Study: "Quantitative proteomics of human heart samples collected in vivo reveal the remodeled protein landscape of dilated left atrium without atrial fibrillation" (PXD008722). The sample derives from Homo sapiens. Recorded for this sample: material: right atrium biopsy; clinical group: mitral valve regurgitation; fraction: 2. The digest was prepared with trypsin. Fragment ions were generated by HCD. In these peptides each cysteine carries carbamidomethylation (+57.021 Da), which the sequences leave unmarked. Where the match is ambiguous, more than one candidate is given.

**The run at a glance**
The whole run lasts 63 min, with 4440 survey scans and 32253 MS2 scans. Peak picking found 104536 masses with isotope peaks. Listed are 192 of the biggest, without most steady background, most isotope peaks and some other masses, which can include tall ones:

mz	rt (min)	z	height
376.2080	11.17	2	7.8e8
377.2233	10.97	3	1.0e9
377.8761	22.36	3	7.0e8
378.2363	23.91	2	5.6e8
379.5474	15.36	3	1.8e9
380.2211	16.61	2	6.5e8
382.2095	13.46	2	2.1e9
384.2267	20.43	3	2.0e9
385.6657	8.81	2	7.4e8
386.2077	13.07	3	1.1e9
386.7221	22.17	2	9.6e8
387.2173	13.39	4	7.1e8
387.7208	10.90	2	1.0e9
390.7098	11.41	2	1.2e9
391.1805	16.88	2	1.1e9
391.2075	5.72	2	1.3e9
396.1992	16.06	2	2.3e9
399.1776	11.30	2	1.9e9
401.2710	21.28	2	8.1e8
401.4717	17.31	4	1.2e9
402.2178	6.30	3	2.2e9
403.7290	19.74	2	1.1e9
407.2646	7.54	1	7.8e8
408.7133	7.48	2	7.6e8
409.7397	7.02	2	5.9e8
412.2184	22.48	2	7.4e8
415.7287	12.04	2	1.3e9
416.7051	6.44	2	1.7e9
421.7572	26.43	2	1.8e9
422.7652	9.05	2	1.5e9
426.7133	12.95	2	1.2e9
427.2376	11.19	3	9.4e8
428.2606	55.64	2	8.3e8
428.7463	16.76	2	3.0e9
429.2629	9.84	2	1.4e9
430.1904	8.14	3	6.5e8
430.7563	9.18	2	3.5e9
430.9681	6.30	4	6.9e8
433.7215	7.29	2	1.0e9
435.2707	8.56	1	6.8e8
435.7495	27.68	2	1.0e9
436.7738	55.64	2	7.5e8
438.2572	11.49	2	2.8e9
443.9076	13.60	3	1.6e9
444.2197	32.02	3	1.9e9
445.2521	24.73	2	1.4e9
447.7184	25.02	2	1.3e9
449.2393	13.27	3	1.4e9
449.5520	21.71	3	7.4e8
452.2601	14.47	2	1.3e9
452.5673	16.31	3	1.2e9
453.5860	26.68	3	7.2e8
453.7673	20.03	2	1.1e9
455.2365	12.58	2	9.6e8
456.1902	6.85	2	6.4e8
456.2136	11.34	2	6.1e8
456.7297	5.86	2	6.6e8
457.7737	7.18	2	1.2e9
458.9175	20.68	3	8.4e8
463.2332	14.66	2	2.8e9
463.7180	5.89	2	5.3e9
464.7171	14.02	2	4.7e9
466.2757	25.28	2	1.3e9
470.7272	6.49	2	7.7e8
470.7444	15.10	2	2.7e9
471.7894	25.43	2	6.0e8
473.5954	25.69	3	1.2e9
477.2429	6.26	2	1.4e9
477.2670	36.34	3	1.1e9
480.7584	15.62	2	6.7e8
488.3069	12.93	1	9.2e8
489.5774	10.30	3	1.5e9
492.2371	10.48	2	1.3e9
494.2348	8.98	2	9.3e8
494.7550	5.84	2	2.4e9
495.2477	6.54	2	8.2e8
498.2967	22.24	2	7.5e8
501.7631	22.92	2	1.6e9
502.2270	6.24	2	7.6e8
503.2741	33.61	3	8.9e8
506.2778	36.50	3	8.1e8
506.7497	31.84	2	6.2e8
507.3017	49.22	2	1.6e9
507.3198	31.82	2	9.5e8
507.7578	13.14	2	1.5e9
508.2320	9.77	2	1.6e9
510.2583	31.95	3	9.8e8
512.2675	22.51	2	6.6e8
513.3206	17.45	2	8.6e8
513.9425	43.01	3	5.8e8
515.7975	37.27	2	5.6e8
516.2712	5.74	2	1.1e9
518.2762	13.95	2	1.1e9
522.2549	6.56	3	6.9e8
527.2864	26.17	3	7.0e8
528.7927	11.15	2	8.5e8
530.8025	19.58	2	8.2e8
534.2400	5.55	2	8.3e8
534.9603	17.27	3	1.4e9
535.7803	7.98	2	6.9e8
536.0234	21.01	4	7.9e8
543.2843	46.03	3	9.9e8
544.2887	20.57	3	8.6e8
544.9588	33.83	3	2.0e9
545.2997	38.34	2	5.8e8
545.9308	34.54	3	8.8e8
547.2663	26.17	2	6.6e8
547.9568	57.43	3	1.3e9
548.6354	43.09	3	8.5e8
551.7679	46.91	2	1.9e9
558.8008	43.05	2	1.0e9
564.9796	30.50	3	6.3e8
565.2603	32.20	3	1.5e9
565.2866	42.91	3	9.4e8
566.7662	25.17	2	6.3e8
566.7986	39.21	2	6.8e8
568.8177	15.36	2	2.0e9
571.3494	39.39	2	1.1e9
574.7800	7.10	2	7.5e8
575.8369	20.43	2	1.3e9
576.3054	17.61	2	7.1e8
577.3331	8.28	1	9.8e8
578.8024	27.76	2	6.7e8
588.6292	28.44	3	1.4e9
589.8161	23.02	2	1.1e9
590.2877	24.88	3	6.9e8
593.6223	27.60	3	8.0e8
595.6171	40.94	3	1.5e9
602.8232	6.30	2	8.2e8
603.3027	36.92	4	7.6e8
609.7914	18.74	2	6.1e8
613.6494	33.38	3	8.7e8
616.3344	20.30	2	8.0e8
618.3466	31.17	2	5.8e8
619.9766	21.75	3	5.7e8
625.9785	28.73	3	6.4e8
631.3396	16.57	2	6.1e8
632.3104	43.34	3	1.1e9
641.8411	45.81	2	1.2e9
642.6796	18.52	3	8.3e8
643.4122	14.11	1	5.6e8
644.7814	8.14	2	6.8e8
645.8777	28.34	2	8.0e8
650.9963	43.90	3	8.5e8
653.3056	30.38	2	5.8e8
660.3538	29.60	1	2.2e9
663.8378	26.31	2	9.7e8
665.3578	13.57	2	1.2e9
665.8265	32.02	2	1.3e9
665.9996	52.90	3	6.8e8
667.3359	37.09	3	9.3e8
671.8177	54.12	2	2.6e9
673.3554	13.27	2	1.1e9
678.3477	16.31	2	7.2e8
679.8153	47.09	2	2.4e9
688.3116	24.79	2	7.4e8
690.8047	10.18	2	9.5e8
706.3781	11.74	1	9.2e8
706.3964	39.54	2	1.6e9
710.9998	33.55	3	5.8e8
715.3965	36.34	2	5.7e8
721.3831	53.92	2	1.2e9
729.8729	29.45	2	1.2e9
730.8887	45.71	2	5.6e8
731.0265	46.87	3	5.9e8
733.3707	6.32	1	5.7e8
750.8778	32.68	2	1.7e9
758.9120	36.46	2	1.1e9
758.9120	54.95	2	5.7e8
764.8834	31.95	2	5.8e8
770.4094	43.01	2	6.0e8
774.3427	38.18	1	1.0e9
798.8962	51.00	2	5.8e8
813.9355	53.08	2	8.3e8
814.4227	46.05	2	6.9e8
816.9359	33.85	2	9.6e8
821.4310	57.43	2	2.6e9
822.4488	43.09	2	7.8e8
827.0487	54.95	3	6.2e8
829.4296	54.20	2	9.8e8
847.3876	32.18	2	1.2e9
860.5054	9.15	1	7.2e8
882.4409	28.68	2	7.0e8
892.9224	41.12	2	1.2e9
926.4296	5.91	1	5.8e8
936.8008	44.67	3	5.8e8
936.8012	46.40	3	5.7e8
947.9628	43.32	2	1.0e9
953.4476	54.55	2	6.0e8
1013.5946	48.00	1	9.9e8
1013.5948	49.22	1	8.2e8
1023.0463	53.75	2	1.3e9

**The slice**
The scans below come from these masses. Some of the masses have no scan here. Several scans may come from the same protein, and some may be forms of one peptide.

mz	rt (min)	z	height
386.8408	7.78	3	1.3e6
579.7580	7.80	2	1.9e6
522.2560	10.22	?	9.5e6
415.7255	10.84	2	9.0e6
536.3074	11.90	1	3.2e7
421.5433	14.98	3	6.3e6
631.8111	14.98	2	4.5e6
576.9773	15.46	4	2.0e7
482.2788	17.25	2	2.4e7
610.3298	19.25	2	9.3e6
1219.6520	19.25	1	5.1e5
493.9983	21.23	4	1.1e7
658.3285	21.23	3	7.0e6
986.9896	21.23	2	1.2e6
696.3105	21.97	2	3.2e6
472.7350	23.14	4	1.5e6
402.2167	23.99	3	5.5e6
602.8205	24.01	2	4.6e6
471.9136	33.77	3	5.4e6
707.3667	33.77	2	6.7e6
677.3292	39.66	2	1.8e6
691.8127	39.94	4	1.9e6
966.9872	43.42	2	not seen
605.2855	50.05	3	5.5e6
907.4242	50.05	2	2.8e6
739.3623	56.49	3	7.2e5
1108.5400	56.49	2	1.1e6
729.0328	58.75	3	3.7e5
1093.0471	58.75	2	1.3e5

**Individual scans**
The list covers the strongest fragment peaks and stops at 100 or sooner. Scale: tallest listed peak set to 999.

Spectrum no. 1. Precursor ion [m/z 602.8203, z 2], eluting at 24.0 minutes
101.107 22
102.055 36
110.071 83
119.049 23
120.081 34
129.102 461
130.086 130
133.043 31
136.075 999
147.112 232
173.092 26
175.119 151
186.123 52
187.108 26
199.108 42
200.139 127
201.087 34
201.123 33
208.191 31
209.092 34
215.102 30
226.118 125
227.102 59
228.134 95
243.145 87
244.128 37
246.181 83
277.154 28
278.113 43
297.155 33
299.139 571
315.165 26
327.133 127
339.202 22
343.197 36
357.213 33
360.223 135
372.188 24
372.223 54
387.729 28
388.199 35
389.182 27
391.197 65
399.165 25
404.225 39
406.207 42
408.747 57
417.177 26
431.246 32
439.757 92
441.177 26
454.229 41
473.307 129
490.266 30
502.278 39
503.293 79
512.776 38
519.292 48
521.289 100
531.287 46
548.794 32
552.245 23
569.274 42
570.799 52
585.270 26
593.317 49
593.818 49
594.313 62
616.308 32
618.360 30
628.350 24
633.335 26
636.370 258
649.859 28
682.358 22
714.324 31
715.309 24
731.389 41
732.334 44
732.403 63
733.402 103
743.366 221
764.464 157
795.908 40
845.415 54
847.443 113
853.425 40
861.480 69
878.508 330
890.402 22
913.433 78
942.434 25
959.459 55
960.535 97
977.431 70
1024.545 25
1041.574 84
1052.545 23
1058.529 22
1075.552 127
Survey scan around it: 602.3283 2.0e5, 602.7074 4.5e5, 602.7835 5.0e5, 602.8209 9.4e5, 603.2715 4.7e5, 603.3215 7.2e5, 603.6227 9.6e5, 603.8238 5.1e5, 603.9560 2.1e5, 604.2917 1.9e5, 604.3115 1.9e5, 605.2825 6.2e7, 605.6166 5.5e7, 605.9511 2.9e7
Peptide candidates: {"YYNKYINVK": "99%"}
Source protein: ATP synthase F(0) complex subunit f, mitochondrial (ATP5MF, P56134)
Fragment annotation: {"y1": 147.112, "y2": 246.181, "y3": 360.223, "y4": 473.307, "y5": 636.370, "y6": 764.464, "y7": 878.508, "y7^2+": 439.757, "y8": 1041.574, "y8^2+": 521.289, "b2": 327.133, "b3": 441.177, "b4": 569.274, "b5": 732.334, "b6": 845.415, "b7": 959.459, "b8": 1058.529, "y1-H2O": 129.102, "y1-NH3": 130.086, "y3-NH3": 343.197, "y7-NH3": 861.480, "y7-NH3^2+": 431.246, "y8-NH3": 1024.545, "y8-NH3^2+": 512.776, "b4-NH3": 552.245, "b5-H2O": 714.324, "b5-NH3": 715.309, "b7-NH3": 942.434, "a2": 299.139, "precursor-H2O^2+": 593.818, "precursor-NH3^2+": 594.313, "internal NK": 243.145, "internal YI": 277.154, "internal YN": 278.113, "internal YIN": 391.197, "internal YNK": 406.207, "internal YINV": 490.266, "internal NKYI": 519.292, "immonium K": 101.107, "immonium Y": 136.075}
Looks chimeric with: NLSM[+15.9949]PDLENR, charge 2, m/z 602.78; its peaks: y1 175.119, b2 228.134, b3 315.165, y4 531.287, y6 743.366, y7 890.402, y8 977.431

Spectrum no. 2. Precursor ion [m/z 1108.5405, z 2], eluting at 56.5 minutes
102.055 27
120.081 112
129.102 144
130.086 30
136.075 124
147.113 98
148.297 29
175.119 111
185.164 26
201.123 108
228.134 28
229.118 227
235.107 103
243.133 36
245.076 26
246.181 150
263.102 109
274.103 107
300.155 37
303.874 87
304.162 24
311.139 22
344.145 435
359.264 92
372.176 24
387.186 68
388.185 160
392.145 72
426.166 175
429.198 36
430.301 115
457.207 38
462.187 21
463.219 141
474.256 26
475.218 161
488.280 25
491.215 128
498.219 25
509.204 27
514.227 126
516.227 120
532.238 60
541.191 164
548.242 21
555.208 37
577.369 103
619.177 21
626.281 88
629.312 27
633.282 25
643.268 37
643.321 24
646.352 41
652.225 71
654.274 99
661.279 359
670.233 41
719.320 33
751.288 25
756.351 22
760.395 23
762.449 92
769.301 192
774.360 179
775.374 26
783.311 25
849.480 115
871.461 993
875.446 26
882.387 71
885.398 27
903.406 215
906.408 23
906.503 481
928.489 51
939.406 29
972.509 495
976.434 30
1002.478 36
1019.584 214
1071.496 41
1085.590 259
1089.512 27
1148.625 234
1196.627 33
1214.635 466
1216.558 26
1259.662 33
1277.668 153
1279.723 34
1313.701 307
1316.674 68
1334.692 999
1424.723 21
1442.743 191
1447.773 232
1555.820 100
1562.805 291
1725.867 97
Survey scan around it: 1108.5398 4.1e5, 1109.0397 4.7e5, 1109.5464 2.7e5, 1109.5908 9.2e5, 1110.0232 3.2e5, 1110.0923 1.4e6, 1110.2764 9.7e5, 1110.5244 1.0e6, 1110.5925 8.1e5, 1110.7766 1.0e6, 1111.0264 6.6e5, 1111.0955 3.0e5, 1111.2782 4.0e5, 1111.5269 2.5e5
Peptide candidates: {"VEDFYDIGEELGSGQFAIVK": "99%"}
Source protein: Death-associated protein kinase 2 (DAPK2, Q9UIK4)
Fragment annotation: {"y1": 147.113, "y2": 246.181, "y3": 359.264, "y4": 430.301, "y5": 577.369, "y7": 762.449, "y8": 849.480, "y9": 906.503, "y10": 1019.584, "y11": 1148.625, "y12": 1277.668, "y13": 1334.692, "y14": 1447.773, "y15": 1562.805, "y16": 1725.867, "b2": 229.118, "b3": 344.145, "b4": 491.215, "b5": 654.274, "b6": 769.301, "b7": 882.387, "b8": 939.406, "y1-H2O": 129.102, "y1-NH3": 130.086, "y12-H2O": 1259.662, "y13-H2O": 1316.674, "b6-H2O": 751.288, "a2": 201.123, "a4": 463.219, "a5": 626.281, "internal DF-CO": 235.107, "internal EL": 243.133, "internal ED": 245.076, "internal DF": 263.102, "internal IGE": 300.155, "internal FY": 311.139, "internal EEL": 372.176, "internal ELGS": 387.186, "internal EDF": 392.145, "internal DFY": 426.166, "internal IGEE": 429.198, "internal DFYD": 541.191, "internal EDFY": 555.208, "immonium E": 102.055, "immonium F": 120.081, "immonium Y": 136.075}

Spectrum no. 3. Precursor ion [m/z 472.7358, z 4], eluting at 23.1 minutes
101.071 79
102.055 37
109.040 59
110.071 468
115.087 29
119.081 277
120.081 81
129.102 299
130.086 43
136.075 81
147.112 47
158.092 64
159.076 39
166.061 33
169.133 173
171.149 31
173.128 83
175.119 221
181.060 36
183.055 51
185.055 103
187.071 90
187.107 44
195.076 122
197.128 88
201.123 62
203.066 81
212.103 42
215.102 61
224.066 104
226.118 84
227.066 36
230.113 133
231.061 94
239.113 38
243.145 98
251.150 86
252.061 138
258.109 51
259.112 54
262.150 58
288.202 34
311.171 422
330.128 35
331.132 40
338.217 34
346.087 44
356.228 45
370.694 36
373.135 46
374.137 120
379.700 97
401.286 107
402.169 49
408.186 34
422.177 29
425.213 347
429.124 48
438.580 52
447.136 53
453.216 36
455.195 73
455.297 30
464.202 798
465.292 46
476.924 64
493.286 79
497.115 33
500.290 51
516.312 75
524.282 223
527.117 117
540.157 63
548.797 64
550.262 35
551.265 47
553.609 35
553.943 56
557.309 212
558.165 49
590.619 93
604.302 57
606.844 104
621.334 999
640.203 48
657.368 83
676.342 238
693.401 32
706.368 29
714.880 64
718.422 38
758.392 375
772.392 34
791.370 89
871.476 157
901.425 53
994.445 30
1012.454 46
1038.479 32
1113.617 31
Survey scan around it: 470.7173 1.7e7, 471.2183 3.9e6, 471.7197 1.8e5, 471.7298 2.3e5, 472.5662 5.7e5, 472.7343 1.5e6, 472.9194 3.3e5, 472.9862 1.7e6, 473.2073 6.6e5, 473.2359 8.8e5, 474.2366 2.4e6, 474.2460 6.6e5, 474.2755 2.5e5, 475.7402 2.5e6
Peptide candidates: {"TQDDDTVNKLHPVYSR": "99%"}
Source protein: Inositol hexakisphosphate and diphosphoinositol-pentakisphosphate kinase 2 (PPIP5K2, O43314)
Fragment annotation: {"y1": 175.119, "y2": 262.150, "y3": 425.213, "y4": 524.282, "y5": 621.334, "y5^2+": 311.171, "y6": 758.392, "y6^2+": 379.700, "y7": 871.476, "y8^2+": 500.290, "y9": 1113.617, "y9^2+": 557.309, "y10^2+": 606.844, "y11^2+": 657.368, "y11^3+": 438.580, "y12^2+": 714.880, "y12^3+": 476.924, "y13^2+": 772.392, "y14^3+": 553.609, "b2": 230.113, "y1-NH3": 158.092, "y3-NH3": 408.186, "y5-NH3": 604.302, "y6-H2O^2+": 370.694, "y9-NH3^2+": 548.797, "y12-NH3^2+": 706.368, "b2-H2O": 212.103, "b5-NH3": 558.165, "internal PV-CO": 169.133, "internal TV-CO": 173.128, "internal PV": 197.128, "internal TV": 201.123, "internal DD-CO": 203.066, "internal DD": 231.061, "internal NK": 243.145, "internal LH": 251.150, "internal DDD": 346.087, "internal NKL": 356.228, "internal DDDT": 447.136, "internal VNKL": 455.297, "internal NKLH": 493.286, "immonium Q": 101.071, "immonium H": 110.071, "immonium Y": 136.075, "y14^3+ M+1": 553.943}

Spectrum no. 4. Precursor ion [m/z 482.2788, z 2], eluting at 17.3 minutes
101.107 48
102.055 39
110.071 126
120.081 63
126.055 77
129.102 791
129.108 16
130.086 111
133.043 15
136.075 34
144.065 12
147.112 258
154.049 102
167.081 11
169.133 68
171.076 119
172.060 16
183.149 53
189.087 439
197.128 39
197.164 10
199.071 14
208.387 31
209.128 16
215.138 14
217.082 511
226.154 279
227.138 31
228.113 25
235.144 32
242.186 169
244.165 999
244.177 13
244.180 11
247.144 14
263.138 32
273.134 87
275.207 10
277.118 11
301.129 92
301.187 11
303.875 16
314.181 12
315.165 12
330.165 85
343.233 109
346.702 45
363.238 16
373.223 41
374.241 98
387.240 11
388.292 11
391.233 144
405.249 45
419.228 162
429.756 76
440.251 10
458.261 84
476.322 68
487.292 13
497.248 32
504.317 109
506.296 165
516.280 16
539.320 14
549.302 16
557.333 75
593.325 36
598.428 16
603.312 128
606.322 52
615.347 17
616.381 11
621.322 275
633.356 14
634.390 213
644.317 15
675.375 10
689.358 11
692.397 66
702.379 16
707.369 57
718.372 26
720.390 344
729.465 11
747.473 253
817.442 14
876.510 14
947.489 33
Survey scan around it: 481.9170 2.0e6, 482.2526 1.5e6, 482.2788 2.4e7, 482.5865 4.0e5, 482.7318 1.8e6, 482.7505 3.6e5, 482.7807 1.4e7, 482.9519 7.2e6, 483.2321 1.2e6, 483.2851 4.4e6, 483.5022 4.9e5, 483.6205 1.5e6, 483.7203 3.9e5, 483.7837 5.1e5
Peptide candidates: {"SELKYVPK": "99%"}
Source protein: Small muscular protein (SMPX, Q9UHP9)
Fragment annotation: {"y1": 147.112, "y2": 244.165, "y3": 343.233, "y4": 506.296, "y5": 634.390, "y6": 747.473, "y6^2+": 374.241, "y7": 876.510, "b2": 217.082, "b3": 330.165, "b4": 458.261, "b5": 621.322, "b6": 720.390, "b7": 817.442, "y1-H2O": 129.102, "y1-NH3": 130.086, "y2-H2O": 226.154, "y2-NH3": 227.138, "y7-H2O^2+": 429.756, "b2-H2O": 199.071, "b4-H2O": 440.251, "b5-H2O": 603.312, "b6-H2O": 702.379, "a2": 189.087, "a5": 593.325, "a6": 692.397, "internal VP-CO": 169.133, "internal VP": 197.128, "internal YV-CO": 235.144, "internal LK": 242.186, "internal YV": 263.138, "internal KYV": 391.233, "internal LKY": 405.249, "internal LKYV": 504.317, "immonium K": 101.107, "immonium E": 102.055, "immonium Y": 136.075}

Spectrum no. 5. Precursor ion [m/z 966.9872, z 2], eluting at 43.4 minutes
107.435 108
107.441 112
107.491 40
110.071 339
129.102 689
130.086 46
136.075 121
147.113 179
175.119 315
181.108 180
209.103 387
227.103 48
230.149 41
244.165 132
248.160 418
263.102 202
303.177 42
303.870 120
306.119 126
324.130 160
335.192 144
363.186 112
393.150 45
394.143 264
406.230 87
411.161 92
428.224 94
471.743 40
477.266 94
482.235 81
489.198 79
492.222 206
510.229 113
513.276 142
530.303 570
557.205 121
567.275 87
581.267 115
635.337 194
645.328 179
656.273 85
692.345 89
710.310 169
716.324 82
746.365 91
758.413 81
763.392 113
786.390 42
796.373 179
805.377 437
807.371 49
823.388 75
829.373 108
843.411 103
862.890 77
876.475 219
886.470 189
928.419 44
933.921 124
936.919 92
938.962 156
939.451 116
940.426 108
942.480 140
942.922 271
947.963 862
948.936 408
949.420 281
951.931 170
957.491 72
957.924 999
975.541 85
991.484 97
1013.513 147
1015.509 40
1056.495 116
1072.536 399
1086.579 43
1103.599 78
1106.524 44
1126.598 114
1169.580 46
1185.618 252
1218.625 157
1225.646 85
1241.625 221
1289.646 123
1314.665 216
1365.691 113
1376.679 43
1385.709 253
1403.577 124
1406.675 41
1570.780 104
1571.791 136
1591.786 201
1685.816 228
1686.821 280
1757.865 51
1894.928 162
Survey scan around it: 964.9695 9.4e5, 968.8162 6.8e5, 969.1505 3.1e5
Peptide candidates: {"VRGDVGMAGVAIDTVEDTK": "99%"}
Source protein: Methylmalonyl-CoA mutase, mitochondrial (MMUT, P22033)
Fragment annotation: {"y1": 147.113, "y2": 248.160, "y3": 363.186, "y4": 492.222, "y6": 692.345, "y7": 807.371, "y9": 991.484, "y12": 1218.625, "y14": 1406.675, "b4": 428.224, "b8": 786.390, "b9": 843.411, "b10": 942.480, "b10^2+": 471.743, "b11": 1013.513, "b12": 1126.598, "b13": 1241.625, "b16": 1570.780, "b17": 1685.816, "y1-H2O": 129.102, "y1-NH3": 130.086, "y2-H2O": 230.149, "y10-H2O": 1072.536, "b16 M+1": 1571.791, "b17 M+1": 1686.821}

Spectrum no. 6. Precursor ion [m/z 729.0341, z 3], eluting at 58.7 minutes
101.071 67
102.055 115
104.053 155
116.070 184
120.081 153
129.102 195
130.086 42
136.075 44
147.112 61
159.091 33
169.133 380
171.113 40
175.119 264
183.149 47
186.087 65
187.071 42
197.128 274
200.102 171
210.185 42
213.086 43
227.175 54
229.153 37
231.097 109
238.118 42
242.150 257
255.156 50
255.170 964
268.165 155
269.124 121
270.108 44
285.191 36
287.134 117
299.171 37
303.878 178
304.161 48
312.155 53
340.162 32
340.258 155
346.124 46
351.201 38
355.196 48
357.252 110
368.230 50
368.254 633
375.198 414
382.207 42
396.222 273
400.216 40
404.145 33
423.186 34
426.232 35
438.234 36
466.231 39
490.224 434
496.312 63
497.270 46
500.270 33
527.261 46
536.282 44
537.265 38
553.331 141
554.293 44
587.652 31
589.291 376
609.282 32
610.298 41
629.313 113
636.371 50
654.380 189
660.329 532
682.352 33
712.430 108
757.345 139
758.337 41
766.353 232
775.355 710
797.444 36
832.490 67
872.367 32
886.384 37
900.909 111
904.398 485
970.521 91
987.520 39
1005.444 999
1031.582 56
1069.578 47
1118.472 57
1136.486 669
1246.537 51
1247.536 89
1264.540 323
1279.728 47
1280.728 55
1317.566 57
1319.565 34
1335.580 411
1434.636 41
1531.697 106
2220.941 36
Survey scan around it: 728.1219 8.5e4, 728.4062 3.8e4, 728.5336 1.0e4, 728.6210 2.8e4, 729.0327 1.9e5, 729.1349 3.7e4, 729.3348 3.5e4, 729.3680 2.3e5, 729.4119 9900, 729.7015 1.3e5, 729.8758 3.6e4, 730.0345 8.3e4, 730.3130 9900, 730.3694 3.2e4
Peptide candidates: {"[+27.9949]-ILLQGTPVAQMTEDAVDAER": "85%"}
Source protein: Complement C3 (C3, P01024)
Fragment annotation: {"y1": 175.119, "y2": 304.161, "y3": 375.198, "y4": 490.224, "y5": 589.291, "y6": 660.329, "y7": 775.355, "y8": 904.398, "y9": 1005.444, "y10": 1136.486, "y11": 1264.540, "y12": 1335.580, "y13": 1434.636, "y14": 1531.697, "y14^2+": 766.353, "b2": 255.170, "b3": 368.254, "b4": 496.312, "b5": 553.331, "b6": 654.380, "y2-NH3": 287.134, "y7-H2O": 757.345, "y8-H2O": 886.384, "y10-H2O": 1118.472, "y11-H2O": 1246.537, "y12-H2O": 1317.566, "y17-NH3^2+": 900.909, "b6-H2O": 636.371, "b8-H2O": 832.490, "b10-H2O": 1031.582, "a2": 227.175, "a3": 340.258, "internal PV-CO": 169.133, "internal VA": 171.113, "internal QG": 186.087, "internal DA": 187.071, "internal PV": 197.128, "internal AQ": 200.102, "internal TE-H2O": 213.086, "internal TE": 231.097, "internal LQ": 242.150, "internal PVA": 268.165, "internal LQG": 299.171, "internal TED": 346.124, "internal GTPV": 355.196, "internal PVAQ": 396.222, "internal LQGT": 400.216, "internal PVAQM": 527.261, "immonium Q": 101.071, "immonium E": 102.055, "immonium M": 104.053}

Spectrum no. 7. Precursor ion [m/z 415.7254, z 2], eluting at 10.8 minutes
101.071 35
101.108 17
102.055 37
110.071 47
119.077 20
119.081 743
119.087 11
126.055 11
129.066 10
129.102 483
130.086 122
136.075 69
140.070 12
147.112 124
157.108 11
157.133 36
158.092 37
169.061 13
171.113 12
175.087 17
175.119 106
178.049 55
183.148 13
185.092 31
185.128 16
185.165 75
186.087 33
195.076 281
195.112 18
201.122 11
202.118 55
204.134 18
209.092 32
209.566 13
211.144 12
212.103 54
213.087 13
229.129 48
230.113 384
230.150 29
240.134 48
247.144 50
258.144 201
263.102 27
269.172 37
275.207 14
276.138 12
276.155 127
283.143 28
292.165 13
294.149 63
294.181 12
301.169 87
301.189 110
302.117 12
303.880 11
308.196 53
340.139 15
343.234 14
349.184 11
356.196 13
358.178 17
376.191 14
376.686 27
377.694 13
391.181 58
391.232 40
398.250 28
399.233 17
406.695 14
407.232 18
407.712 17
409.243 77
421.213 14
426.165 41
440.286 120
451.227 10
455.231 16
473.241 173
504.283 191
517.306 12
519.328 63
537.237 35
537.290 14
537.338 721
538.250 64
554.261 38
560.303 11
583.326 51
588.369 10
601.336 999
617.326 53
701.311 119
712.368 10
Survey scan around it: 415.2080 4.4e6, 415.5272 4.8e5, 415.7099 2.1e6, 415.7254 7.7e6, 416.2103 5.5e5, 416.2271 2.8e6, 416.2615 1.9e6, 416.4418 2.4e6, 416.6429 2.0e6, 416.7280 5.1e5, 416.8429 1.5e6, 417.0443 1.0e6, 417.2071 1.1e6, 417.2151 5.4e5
Peptide candidates: {"TQPPLM[+15.9949]K": "99%"}
Source protein: Actin-related protein 10 (ACTR10, Q9NZ32)
Fragment annotation: {"y1": 147.112, "y2": 294.149, "y3": 407.232, "y4": 504.283, "y5": 601.336, "y5^2+": 301.169, "b2": 230.113, "y1-H2O": 129.102, "y1-NH3": 130.086, "y2-CH4SO": 230.150, "y2-H2O": 276.138, "y3-CH4SO": 343.234, "y4-CH4SO": 440.286, "y5-CH4SO": 537.338, "y5-CH4SO^2+": 269.172, "y6-NH3": 712.368, "b2-H2O": 212.103, "b2-NH3": 213.087, "a2": 202.118, "internal PPL": 308.196, "internal PLM[+15.9949]": 358.178, "internal PPLM[+15.9949]": 455.231, "immonium Q": 101.071, "immonium K": 101.108}

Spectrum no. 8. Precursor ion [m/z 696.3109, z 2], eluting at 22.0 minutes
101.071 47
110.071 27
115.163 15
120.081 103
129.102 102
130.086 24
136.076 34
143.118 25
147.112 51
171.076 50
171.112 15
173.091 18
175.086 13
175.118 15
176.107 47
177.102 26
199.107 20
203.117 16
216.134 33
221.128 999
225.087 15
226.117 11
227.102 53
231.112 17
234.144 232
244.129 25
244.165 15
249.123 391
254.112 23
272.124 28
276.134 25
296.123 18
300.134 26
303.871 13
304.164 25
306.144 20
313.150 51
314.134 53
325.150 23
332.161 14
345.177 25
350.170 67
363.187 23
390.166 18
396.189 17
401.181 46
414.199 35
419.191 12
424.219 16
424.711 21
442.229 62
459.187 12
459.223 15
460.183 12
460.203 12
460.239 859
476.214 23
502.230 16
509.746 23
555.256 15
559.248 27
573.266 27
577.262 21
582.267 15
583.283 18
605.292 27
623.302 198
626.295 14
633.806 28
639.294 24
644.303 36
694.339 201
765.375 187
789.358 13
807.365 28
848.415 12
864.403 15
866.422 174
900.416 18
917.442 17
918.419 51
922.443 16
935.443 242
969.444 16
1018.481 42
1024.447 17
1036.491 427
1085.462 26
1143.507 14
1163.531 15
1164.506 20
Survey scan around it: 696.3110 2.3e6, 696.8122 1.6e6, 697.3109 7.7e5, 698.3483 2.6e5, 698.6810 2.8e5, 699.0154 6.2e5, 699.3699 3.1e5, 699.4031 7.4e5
Peptide candidates: no reliable match

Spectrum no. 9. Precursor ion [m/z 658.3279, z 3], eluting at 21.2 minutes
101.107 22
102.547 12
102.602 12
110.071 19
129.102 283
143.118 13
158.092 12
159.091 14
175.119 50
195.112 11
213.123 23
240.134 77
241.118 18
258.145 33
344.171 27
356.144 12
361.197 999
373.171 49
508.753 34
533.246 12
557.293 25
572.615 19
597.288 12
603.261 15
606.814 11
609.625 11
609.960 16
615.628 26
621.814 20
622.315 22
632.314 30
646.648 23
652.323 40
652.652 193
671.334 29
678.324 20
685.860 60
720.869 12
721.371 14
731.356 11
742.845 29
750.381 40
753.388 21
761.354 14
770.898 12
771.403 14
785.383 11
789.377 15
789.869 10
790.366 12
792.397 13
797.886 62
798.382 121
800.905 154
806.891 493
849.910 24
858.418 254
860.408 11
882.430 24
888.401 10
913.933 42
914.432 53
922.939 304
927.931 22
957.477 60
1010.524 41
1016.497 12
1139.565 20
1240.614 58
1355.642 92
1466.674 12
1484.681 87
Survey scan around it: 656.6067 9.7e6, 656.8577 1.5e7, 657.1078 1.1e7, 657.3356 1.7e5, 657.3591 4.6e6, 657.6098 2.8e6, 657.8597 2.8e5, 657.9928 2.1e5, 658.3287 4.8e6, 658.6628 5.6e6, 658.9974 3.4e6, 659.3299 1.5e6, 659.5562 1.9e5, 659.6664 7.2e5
Peptide candidates: {"KEDTEKERPVEVGDWR": "99%"}
Source protein: Troponin I, slow skeletal muscle (TNNI1, P19237)
Fragment annotation: {"y1": 175.119, "y2": 361.197, "y4": 533.246, "y5": 632.314, "y6": 761.354, "y8": 957.477, "y9^2+": 557.293, "y10^2+": 621.814, "y11^2+": 685.860, "y12^2+": 750.381, "y13^2+": 800.905, "y14^2+": 858.418, "y14^3+": 572.615, "y15^2+": 922.939, "y15^3+": 615.628, "b2": 258.145, "b3": 373.171, "b5": 603.261, "b6": 731.356, "b8": 1016.497, "b8^2+": 508.753, "b10^2+": 606.814, "b11^2+": 671.334, "b12^2+": 720.869, "b14^2+": 806.891, "y1-NH3": 158.092, "y2-NH3": 344.171, "y13-NH3^2+": 792.397, "y14-NH3^2+": 849.910, "y15-H2O^2+": 913.933, "y15-NH3^2+": 914.432, "b2-H2O": 240.134, "b2-NH3": 241.118, "b3-NH3": 356.144, "b14-H2O^2+": 797.886, "b14-NH3^2+": 798.382, "a1": 101.107, "precursor-H2O^3+": 652.323, "precursor-NH3^3+": 652.652, "internal PVEVGD": 597.288, "immonium W": 159.091, "y10^2+ M+1": 622.315, "b12^2+ M+1": 721.371}

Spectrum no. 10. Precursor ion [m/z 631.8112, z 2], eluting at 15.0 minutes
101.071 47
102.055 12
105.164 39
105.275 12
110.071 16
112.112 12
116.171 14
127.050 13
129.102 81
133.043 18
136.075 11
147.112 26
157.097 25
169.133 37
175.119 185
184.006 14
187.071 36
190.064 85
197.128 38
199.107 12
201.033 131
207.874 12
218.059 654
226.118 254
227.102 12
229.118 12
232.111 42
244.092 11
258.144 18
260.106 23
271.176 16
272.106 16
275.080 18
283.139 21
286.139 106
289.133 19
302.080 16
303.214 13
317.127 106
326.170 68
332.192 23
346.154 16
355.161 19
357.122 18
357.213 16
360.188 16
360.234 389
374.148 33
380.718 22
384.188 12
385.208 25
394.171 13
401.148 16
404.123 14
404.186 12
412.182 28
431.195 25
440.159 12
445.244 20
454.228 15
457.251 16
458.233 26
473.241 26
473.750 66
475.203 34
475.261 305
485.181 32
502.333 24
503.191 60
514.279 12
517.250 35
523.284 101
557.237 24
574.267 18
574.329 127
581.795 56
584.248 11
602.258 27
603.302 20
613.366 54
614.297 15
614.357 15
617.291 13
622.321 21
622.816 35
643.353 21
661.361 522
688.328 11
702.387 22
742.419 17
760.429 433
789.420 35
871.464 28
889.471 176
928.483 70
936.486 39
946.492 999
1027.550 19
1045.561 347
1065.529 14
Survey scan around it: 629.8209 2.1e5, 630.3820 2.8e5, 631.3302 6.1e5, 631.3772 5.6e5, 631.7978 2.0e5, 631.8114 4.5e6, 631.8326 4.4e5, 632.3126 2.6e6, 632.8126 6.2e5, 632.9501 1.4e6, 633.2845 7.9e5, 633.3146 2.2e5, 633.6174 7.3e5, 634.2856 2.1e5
Peptide candidates: {"GCVGEVSVN[+0.9840]GKR": "99%"}
Source protein: Basement membrane-specific heparan sulfate proteoglycan core protein (HSPG2, P98160)
Fragment annotation: {"y1": 175.119, "y2": 303.214, "y3": 360.234, "y4": 475.261, "y5": 574.329, "y6": 661.361, "y7": 760.429, "y7^2+": 380.718, "y8": 889.471, "y8^2+": 445.244, "y9": 946.492, "y9^2+": 473.750, "y10": 1045.561, "y10^2+": 523.284, "y11^2+": 603.302, "b2": 218.059, "b3": 317.127, "b4": 374.148, "b5": 503.191, "b6": 602.258, "y4-H2O": 457.251, "y4-NH3": 458.233, "y6-H2O": 643.353, "y7-H2O": 742.419, "y8-H2O": 871.464, "y9-H2O": 928.483, "y10-H2O": 1027.550, "y10-H2O^2+": 514.279, "b5-H2O": 485.181, "b6-H2O": 584.248, "a2": 190.064, "a3": 289.133, "a4": 346.154, "a6": 574.267, "internal VG-CO": 129.102, "internal VG": 157.097, "internal GE": 187.071, "internal EV": 229.118, "internal CV-CO": 232.111, "internal CV": 260.106, "internal VGE": 286.139, "internal VGEV": 385.208, "immonium E": 102.055, "immonium C(cam)": 133.043}

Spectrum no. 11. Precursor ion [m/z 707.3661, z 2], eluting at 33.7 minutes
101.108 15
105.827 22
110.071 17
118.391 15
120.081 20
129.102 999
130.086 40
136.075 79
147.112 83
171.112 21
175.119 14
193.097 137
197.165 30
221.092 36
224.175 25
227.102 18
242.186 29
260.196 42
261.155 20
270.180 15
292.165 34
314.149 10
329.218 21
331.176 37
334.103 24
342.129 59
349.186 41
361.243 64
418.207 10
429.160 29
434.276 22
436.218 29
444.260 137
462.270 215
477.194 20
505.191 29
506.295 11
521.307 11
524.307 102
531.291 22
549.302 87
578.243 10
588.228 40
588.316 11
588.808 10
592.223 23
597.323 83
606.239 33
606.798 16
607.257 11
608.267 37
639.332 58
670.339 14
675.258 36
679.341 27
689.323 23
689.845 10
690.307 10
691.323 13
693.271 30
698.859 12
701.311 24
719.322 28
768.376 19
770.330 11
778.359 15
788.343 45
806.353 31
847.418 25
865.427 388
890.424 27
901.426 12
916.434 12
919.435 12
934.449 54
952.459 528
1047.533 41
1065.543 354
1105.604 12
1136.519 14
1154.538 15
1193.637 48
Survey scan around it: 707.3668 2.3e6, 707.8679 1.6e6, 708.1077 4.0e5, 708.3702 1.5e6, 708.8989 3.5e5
Peptide candidates: {"GYKLSPEDYTLK": "99%"}
Source protein: Cathepsin D (CTSD, P07339)
Fragment annotation: {"y1": 147.112, "y2": 260.196, "y3": 361.243, "y4": 524.307, "y5": 639.332, "y6": 768.376, "y7": 865.427, "y8": 952.459, "y9": 1065.543, "y10": 1193.637, "y10^2+": 597.323, "b2": 221.092, "b3": 349.186, "b4": 462.270, "b5": 549.302, "b8": 890.424, "b10": 1154.538, "y1-H2O": 129.102, "y1-NH3": 130.086, "y2-H2O": 242.186, "y4-H2O": 506.295, "y7-H2O": 847.418, "y8-H2O": 934.449, "y9-H2O": 1047.533, "y10-H2O^2+": 588.316, "y10-NH3^2+": 588.808, "y11-NH3^2+": 670.339, "b3-H2O": 331.176, "b4-H2O": 444.260, "b5-H2O": 531.291, "b10-H2O": 1136.519, "a2": 193.097, "a4": 434.276, "a5": 521.307, "internal PE": 227.102, "internal YK": 292.165, "internal KLS": 329.218, "internal PED": 342.129, "internal SPED": 429.160, "internal PEDY": 505.191, "internal PEDYT": 606.239, "internal PEDYTL": 719.322, "immonium K": 101.108, "immonium Y": 136.075}

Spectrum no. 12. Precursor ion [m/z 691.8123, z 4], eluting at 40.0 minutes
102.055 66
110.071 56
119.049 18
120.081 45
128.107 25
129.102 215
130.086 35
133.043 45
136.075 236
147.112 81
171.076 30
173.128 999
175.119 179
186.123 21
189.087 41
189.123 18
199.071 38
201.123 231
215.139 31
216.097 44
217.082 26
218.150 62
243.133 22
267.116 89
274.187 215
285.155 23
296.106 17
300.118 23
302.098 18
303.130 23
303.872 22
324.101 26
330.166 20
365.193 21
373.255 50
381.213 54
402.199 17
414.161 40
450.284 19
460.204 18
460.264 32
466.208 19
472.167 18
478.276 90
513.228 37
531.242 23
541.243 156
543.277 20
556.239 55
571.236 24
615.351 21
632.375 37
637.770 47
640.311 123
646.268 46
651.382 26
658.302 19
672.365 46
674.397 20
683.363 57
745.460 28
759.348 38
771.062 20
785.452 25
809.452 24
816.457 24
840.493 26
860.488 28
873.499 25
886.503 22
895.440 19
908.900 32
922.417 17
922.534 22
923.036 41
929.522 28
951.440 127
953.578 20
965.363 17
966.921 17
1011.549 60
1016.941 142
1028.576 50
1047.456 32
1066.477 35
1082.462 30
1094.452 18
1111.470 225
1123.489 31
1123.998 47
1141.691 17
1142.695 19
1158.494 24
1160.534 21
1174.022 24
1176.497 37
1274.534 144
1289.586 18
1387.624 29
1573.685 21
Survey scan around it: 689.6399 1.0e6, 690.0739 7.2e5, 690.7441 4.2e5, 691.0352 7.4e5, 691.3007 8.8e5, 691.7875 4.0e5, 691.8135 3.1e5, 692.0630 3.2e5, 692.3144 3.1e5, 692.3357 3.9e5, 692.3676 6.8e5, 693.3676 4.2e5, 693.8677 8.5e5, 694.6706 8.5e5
Peptide candidates: no peptide assigned

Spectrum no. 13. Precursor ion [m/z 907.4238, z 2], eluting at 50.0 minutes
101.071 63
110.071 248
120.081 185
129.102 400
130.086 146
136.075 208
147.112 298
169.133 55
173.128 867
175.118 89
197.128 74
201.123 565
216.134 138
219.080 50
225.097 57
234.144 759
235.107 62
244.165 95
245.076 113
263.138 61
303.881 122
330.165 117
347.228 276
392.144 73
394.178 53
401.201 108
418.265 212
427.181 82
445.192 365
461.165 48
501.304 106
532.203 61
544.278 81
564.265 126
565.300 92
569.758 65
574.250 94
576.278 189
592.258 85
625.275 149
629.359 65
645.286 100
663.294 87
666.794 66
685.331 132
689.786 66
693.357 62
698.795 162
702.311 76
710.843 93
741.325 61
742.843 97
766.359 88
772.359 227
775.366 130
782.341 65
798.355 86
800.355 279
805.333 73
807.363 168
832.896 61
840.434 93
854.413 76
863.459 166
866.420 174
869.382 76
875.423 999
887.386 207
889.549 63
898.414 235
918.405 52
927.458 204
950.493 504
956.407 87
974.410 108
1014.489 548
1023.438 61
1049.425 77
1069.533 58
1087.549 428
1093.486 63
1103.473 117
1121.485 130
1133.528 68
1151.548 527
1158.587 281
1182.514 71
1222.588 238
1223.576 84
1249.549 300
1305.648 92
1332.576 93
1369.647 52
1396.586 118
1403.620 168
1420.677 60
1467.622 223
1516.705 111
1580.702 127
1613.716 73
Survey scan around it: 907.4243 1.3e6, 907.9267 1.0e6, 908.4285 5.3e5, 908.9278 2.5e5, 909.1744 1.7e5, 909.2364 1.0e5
Peptide candidates: {"SIEDFAHSSFQM[+15.9949]ALSK": "99%"}
Source protein: Isocitrate dehydrogenase [NADP] cytoplasmic (IDH1, O75874)
Fragment annotation: {"y1": 147.112, "y2": 234.144, "y3": 347.228, "y4": 418.265, "y5": 565.300, "y6": 693.357, "y7": 840.434, "y8": 927.458, "y9": 1014.489, "y10": 1151.548, "y10^2+": 576.278, "y11": 1222.588, "y12": 1369.647, "y12^2+": 685.331, "y13^2+": 742.843, "y14": 1613.716, "y14^2+": 807.363, "b2": 201.123, "b3": 330.165, "b4": 445.192, "b5": 592.258, "b6": 663.294, "b7": 800.355, "b8": 887.386, "b9": 974.410, "b10": 1121.485, "b11": 1249.549, "b11^2+": 625.275, "b12": 1396.586, "b12^2+": 698.795, "b13": 1467.622, "b14": 1580.702, "y1-H2O": 129.102, "y1-NH3": 130.086, "y2-H2O": 216.134, "y5-CH4SO": 501.304, "y6-CH4SO": 629.359, "y8-CH4SO": 863.459, "y9-CH4SO": 950.493, "y10-CH4SO": 1087.549, "y10-H2O": 1133.528, "y10-CH4SO^2+": 544.278, "y11-CH4SO": 1158.587, "y12-CH4SO": 1305.648, "y13-CH4SO": 1420.677, "y13-CH4SO^2+": 710.843, "y14-CH4SO^2+": 775.366, "y14-H2O^2+": 798.355, "b4-H2O": 427.181, "b5-H2O": 574.250, "b6-H2O": 645.286, "b7-H2O": 782.341, "b8-H2O": 869.382, "b9-H2O": 956.407, "b10-H2O": 1103.473, "b12-CH4SO": 1332.576, "b12-H2O^2+": 689.786, "b13-CH4SO": 1403.620, "b14-CH4SO": 1516.705, "a2": 173.128, "a5": 564.265, "a7": 772.359, "a10": 1093.486, "precursor-CH4SO^2+": 875.423, "precursor-H2O^2+": 898.414, "internal M[+15.9949]A": 219.080, "internal HS": 225.097, "internal SF": 235.107, "internal ED": 245.076, "internal EDF": 392.144, "immonium Q": 101.071, "immonium H": 110.071, "immonium F": 120.081}

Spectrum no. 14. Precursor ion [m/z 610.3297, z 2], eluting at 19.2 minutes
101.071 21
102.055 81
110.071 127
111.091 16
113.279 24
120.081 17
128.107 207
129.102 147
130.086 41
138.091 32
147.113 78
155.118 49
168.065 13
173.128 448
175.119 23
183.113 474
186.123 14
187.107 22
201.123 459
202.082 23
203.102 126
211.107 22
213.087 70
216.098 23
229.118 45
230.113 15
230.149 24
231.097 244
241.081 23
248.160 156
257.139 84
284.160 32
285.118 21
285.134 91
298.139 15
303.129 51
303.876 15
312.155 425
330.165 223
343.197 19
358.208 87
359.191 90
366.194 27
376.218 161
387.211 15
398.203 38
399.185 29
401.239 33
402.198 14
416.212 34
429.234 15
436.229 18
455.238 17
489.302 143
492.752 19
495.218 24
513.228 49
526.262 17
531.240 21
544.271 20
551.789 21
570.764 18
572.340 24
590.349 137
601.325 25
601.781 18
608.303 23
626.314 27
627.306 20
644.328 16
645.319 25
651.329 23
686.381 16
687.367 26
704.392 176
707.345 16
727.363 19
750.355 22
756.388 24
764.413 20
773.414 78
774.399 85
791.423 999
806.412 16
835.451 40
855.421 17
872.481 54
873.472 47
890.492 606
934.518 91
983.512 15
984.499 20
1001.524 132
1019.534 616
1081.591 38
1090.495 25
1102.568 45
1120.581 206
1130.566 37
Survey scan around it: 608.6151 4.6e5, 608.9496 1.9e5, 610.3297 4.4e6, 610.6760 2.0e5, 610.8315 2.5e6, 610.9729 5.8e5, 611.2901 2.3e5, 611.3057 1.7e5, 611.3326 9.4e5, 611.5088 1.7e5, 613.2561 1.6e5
Peptide candidates: {"VTEVSNTLQTK": "99%"}
Source protein: EMILIN-3 (EMILIN3, Q9NT22)
Fragment annotation: {"y1": 147.113, "y2": 248.160, "y3": 376.218, "y4": 489.302, "y5": 590.349, "y6": 704.392, "y7": 791.423, "y8": 890.492, "y9": 1019.534, "y10": 1120.581, "b2": 201.123, "b3": 330.165, "b4": 429.234, "y1-H2O": 129.102, "y1-NH3": 130.086, "y2-H2O": 230.149, "y3-H2O": 358.208, "y3-NH3": 359.191, "y5-H2O": 572.340, "y6-H2O": 686.381, "y6-NH3": 687.367, "y7-H2O": 773.414, "y7-NH3": 774.399, "y7-H2O^2+": 387.211, "y8-H2O": 872.481, "y8-NH3": 873.472, "y9-H2O": 1001.524, "y10-H2O": 1102.568, "y10-H2O^2+": 551.789, "b2-H2O": 183.113, "b3-H2O": 312.155, "a2": 173.128, "a4": 401.239, "precursor-H2O^2+": 601.325, "internal VS": 187.107, "internal SN": 202.082, "internal TE-CO": 203.102, "internal EV-H2O": 211.107, "internal TE-H2O": 213.087, "internal NT": 216.098, "internal EV": 229.118, "internal QT": 230.113, "internal TE": 231.097, "internal SNT-H2O": 285.118, "internal SNT": 303.129, "internal TLQ": 343.197, "internal VSNT": 402.198, "internal SNTL": 416.212, "immonium Q": 101.071, "immonium E": 102.055}

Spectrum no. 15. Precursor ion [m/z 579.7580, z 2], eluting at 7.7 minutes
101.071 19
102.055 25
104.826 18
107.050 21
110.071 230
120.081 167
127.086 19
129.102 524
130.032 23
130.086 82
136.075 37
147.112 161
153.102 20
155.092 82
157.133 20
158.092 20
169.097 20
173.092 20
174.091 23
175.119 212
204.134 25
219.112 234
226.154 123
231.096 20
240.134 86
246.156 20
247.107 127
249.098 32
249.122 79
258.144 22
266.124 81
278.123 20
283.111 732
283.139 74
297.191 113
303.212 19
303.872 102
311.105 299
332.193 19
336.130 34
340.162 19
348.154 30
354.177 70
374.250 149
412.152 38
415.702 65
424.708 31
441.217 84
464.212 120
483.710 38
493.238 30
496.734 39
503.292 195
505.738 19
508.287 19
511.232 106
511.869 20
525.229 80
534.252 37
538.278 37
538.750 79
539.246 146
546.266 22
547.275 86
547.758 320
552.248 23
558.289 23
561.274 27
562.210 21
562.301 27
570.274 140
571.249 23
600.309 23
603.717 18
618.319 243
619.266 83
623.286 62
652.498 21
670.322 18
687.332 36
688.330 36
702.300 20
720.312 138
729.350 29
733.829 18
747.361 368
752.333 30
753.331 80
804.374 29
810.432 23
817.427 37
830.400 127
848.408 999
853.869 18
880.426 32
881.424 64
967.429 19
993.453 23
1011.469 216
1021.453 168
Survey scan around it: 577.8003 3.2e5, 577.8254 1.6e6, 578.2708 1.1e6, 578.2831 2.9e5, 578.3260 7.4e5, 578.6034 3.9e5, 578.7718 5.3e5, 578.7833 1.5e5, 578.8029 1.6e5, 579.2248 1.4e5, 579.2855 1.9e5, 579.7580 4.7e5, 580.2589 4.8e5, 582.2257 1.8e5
Peptide candidates: {"M[+15.9949]YTEDEARK": "99%"}
Source protein: Acylphosphatase-2 (ACYP2, P14621)
Fragment annotation: {"y1": 147.112, "y2": 303.212, "y3": 374.250, "y4": 503.292, "y5": 618.319, "y6": 747.361, "y7": 848.408, "y7^2+": 424.708, "y8": 1011.469, "b2": 311.105, "b3": 412.152, "y1-H2O": 129.102, "y1-NH3": 130.086, "y5-H2O": 600.309, "y6-H2O": 729.350, "y7-H2O": 830.400, "y7-H2O^2+": 415.702, "y8-H2O": 993.453, "b2-CH4SO": 247.107, "b3-CH4SO": 348.154, "a2": 283.111, "precursor-CH4SO^2+": 547.758, "precursor-NH3^2+": 571.249, "internal TE": 231.096, "immonium E": 102.055, "immonium Y": 136.075}

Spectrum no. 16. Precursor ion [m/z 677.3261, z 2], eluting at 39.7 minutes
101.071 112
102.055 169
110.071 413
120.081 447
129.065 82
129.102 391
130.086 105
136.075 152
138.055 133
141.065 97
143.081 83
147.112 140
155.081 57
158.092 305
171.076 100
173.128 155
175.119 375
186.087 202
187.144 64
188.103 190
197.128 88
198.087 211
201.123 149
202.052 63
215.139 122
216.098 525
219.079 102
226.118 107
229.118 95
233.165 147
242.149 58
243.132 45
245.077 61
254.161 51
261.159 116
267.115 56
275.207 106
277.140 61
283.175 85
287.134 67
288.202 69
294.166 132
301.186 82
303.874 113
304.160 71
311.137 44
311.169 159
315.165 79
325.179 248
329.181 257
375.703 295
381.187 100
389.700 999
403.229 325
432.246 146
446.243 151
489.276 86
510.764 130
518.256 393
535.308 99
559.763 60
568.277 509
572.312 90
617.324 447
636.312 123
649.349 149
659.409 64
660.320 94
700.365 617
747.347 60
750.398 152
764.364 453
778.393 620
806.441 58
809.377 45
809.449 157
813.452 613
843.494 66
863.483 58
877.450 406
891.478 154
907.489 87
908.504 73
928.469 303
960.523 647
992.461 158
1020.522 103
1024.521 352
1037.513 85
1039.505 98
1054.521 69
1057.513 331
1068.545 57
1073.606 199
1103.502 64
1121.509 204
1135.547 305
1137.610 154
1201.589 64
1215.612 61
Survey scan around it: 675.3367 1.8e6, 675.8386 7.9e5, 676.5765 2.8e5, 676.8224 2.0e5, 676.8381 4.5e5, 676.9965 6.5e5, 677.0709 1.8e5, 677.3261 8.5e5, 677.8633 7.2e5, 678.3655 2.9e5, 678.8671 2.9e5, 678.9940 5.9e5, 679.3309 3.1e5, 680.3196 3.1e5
Peptide candidates: unassigned

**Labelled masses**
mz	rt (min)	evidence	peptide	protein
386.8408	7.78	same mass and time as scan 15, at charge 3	M[+15.9949]YTEDEARK	ACYP2
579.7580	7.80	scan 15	M[+15.9949]YTEDEARK	ACYP2
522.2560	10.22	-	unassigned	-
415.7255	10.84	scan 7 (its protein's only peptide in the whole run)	TQPPLM[+15.9949]K	ACTR10 (rests on one peptide)
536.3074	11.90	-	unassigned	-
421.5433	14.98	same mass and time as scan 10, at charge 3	GCVGEVSVN[+0.9840]GKR	HSPG2
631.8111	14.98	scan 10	GCVGEVSVN[+0.9840]GKR	HSPG2
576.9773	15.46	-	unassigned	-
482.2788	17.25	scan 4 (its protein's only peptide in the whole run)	SELKYVPK	SMPX (rests on one peptide)
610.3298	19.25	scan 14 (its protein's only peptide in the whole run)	VTEVSNTLQTK	EMILIN3 (rests on one peptide)
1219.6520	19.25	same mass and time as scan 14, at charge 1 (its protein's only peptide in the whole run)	VTEVSNTLQTK	EMILIN3 (rests on one peptide)
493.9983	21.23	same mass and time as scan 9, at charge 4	KEDTEKERPVEVGDWR	TNNI1
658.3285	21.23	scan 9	KEDTEKERPVEVGDWR	TNNI1
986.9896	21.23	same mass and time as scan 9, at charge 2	KEDTEKERPVEVGDWR	TNNI1
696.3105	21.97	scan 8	unassigned	-
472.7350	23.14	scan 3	TQDDDTVNKLHPVYSR	PPIP5K2
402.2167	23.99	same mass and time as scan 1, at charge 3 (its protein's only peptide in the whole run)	YYNKYINVK	ATP5MF (rests on one peptide)
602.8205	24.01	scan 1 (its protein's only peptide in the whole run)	YYNKYINVK	ATP5MF (rests on one peptide)
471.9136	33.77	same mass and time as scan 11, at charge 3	GYKLSPEDYTLK	CTSD
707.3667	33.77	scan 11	GYKLSPEDYTLK	CTSD
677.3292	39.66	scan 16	unassigned	-
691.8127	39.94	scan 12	unassigned	-
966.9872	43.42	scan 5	VRGDVGMAGVAIDTVEDTK	MMUT
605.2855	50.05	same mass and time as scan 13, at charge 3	SIEDFAHSSFQM[+15.9949]ALSK	IDH1
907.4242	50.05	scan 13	SIEDFAHSSFQM[+15.9949]ALSK	IDH1
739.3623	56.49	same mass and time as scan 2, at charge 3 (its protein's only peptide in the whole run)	VEDFYDIGEELGSGQFAIVK	DAPK2 (rests on one peptide)
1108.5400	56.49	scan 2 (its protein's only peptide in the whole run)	VEDFYDIGEELGSGQFAIVK	DAPK2 (rests on one peptide)
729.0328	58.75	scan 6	[+27.9949]-ILLQGTPVAQMTEDAVDAER	C3
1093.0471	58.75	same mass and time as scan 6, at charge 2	[+27.9949]-ILLQGTPVAQMTEDAVDAER	C3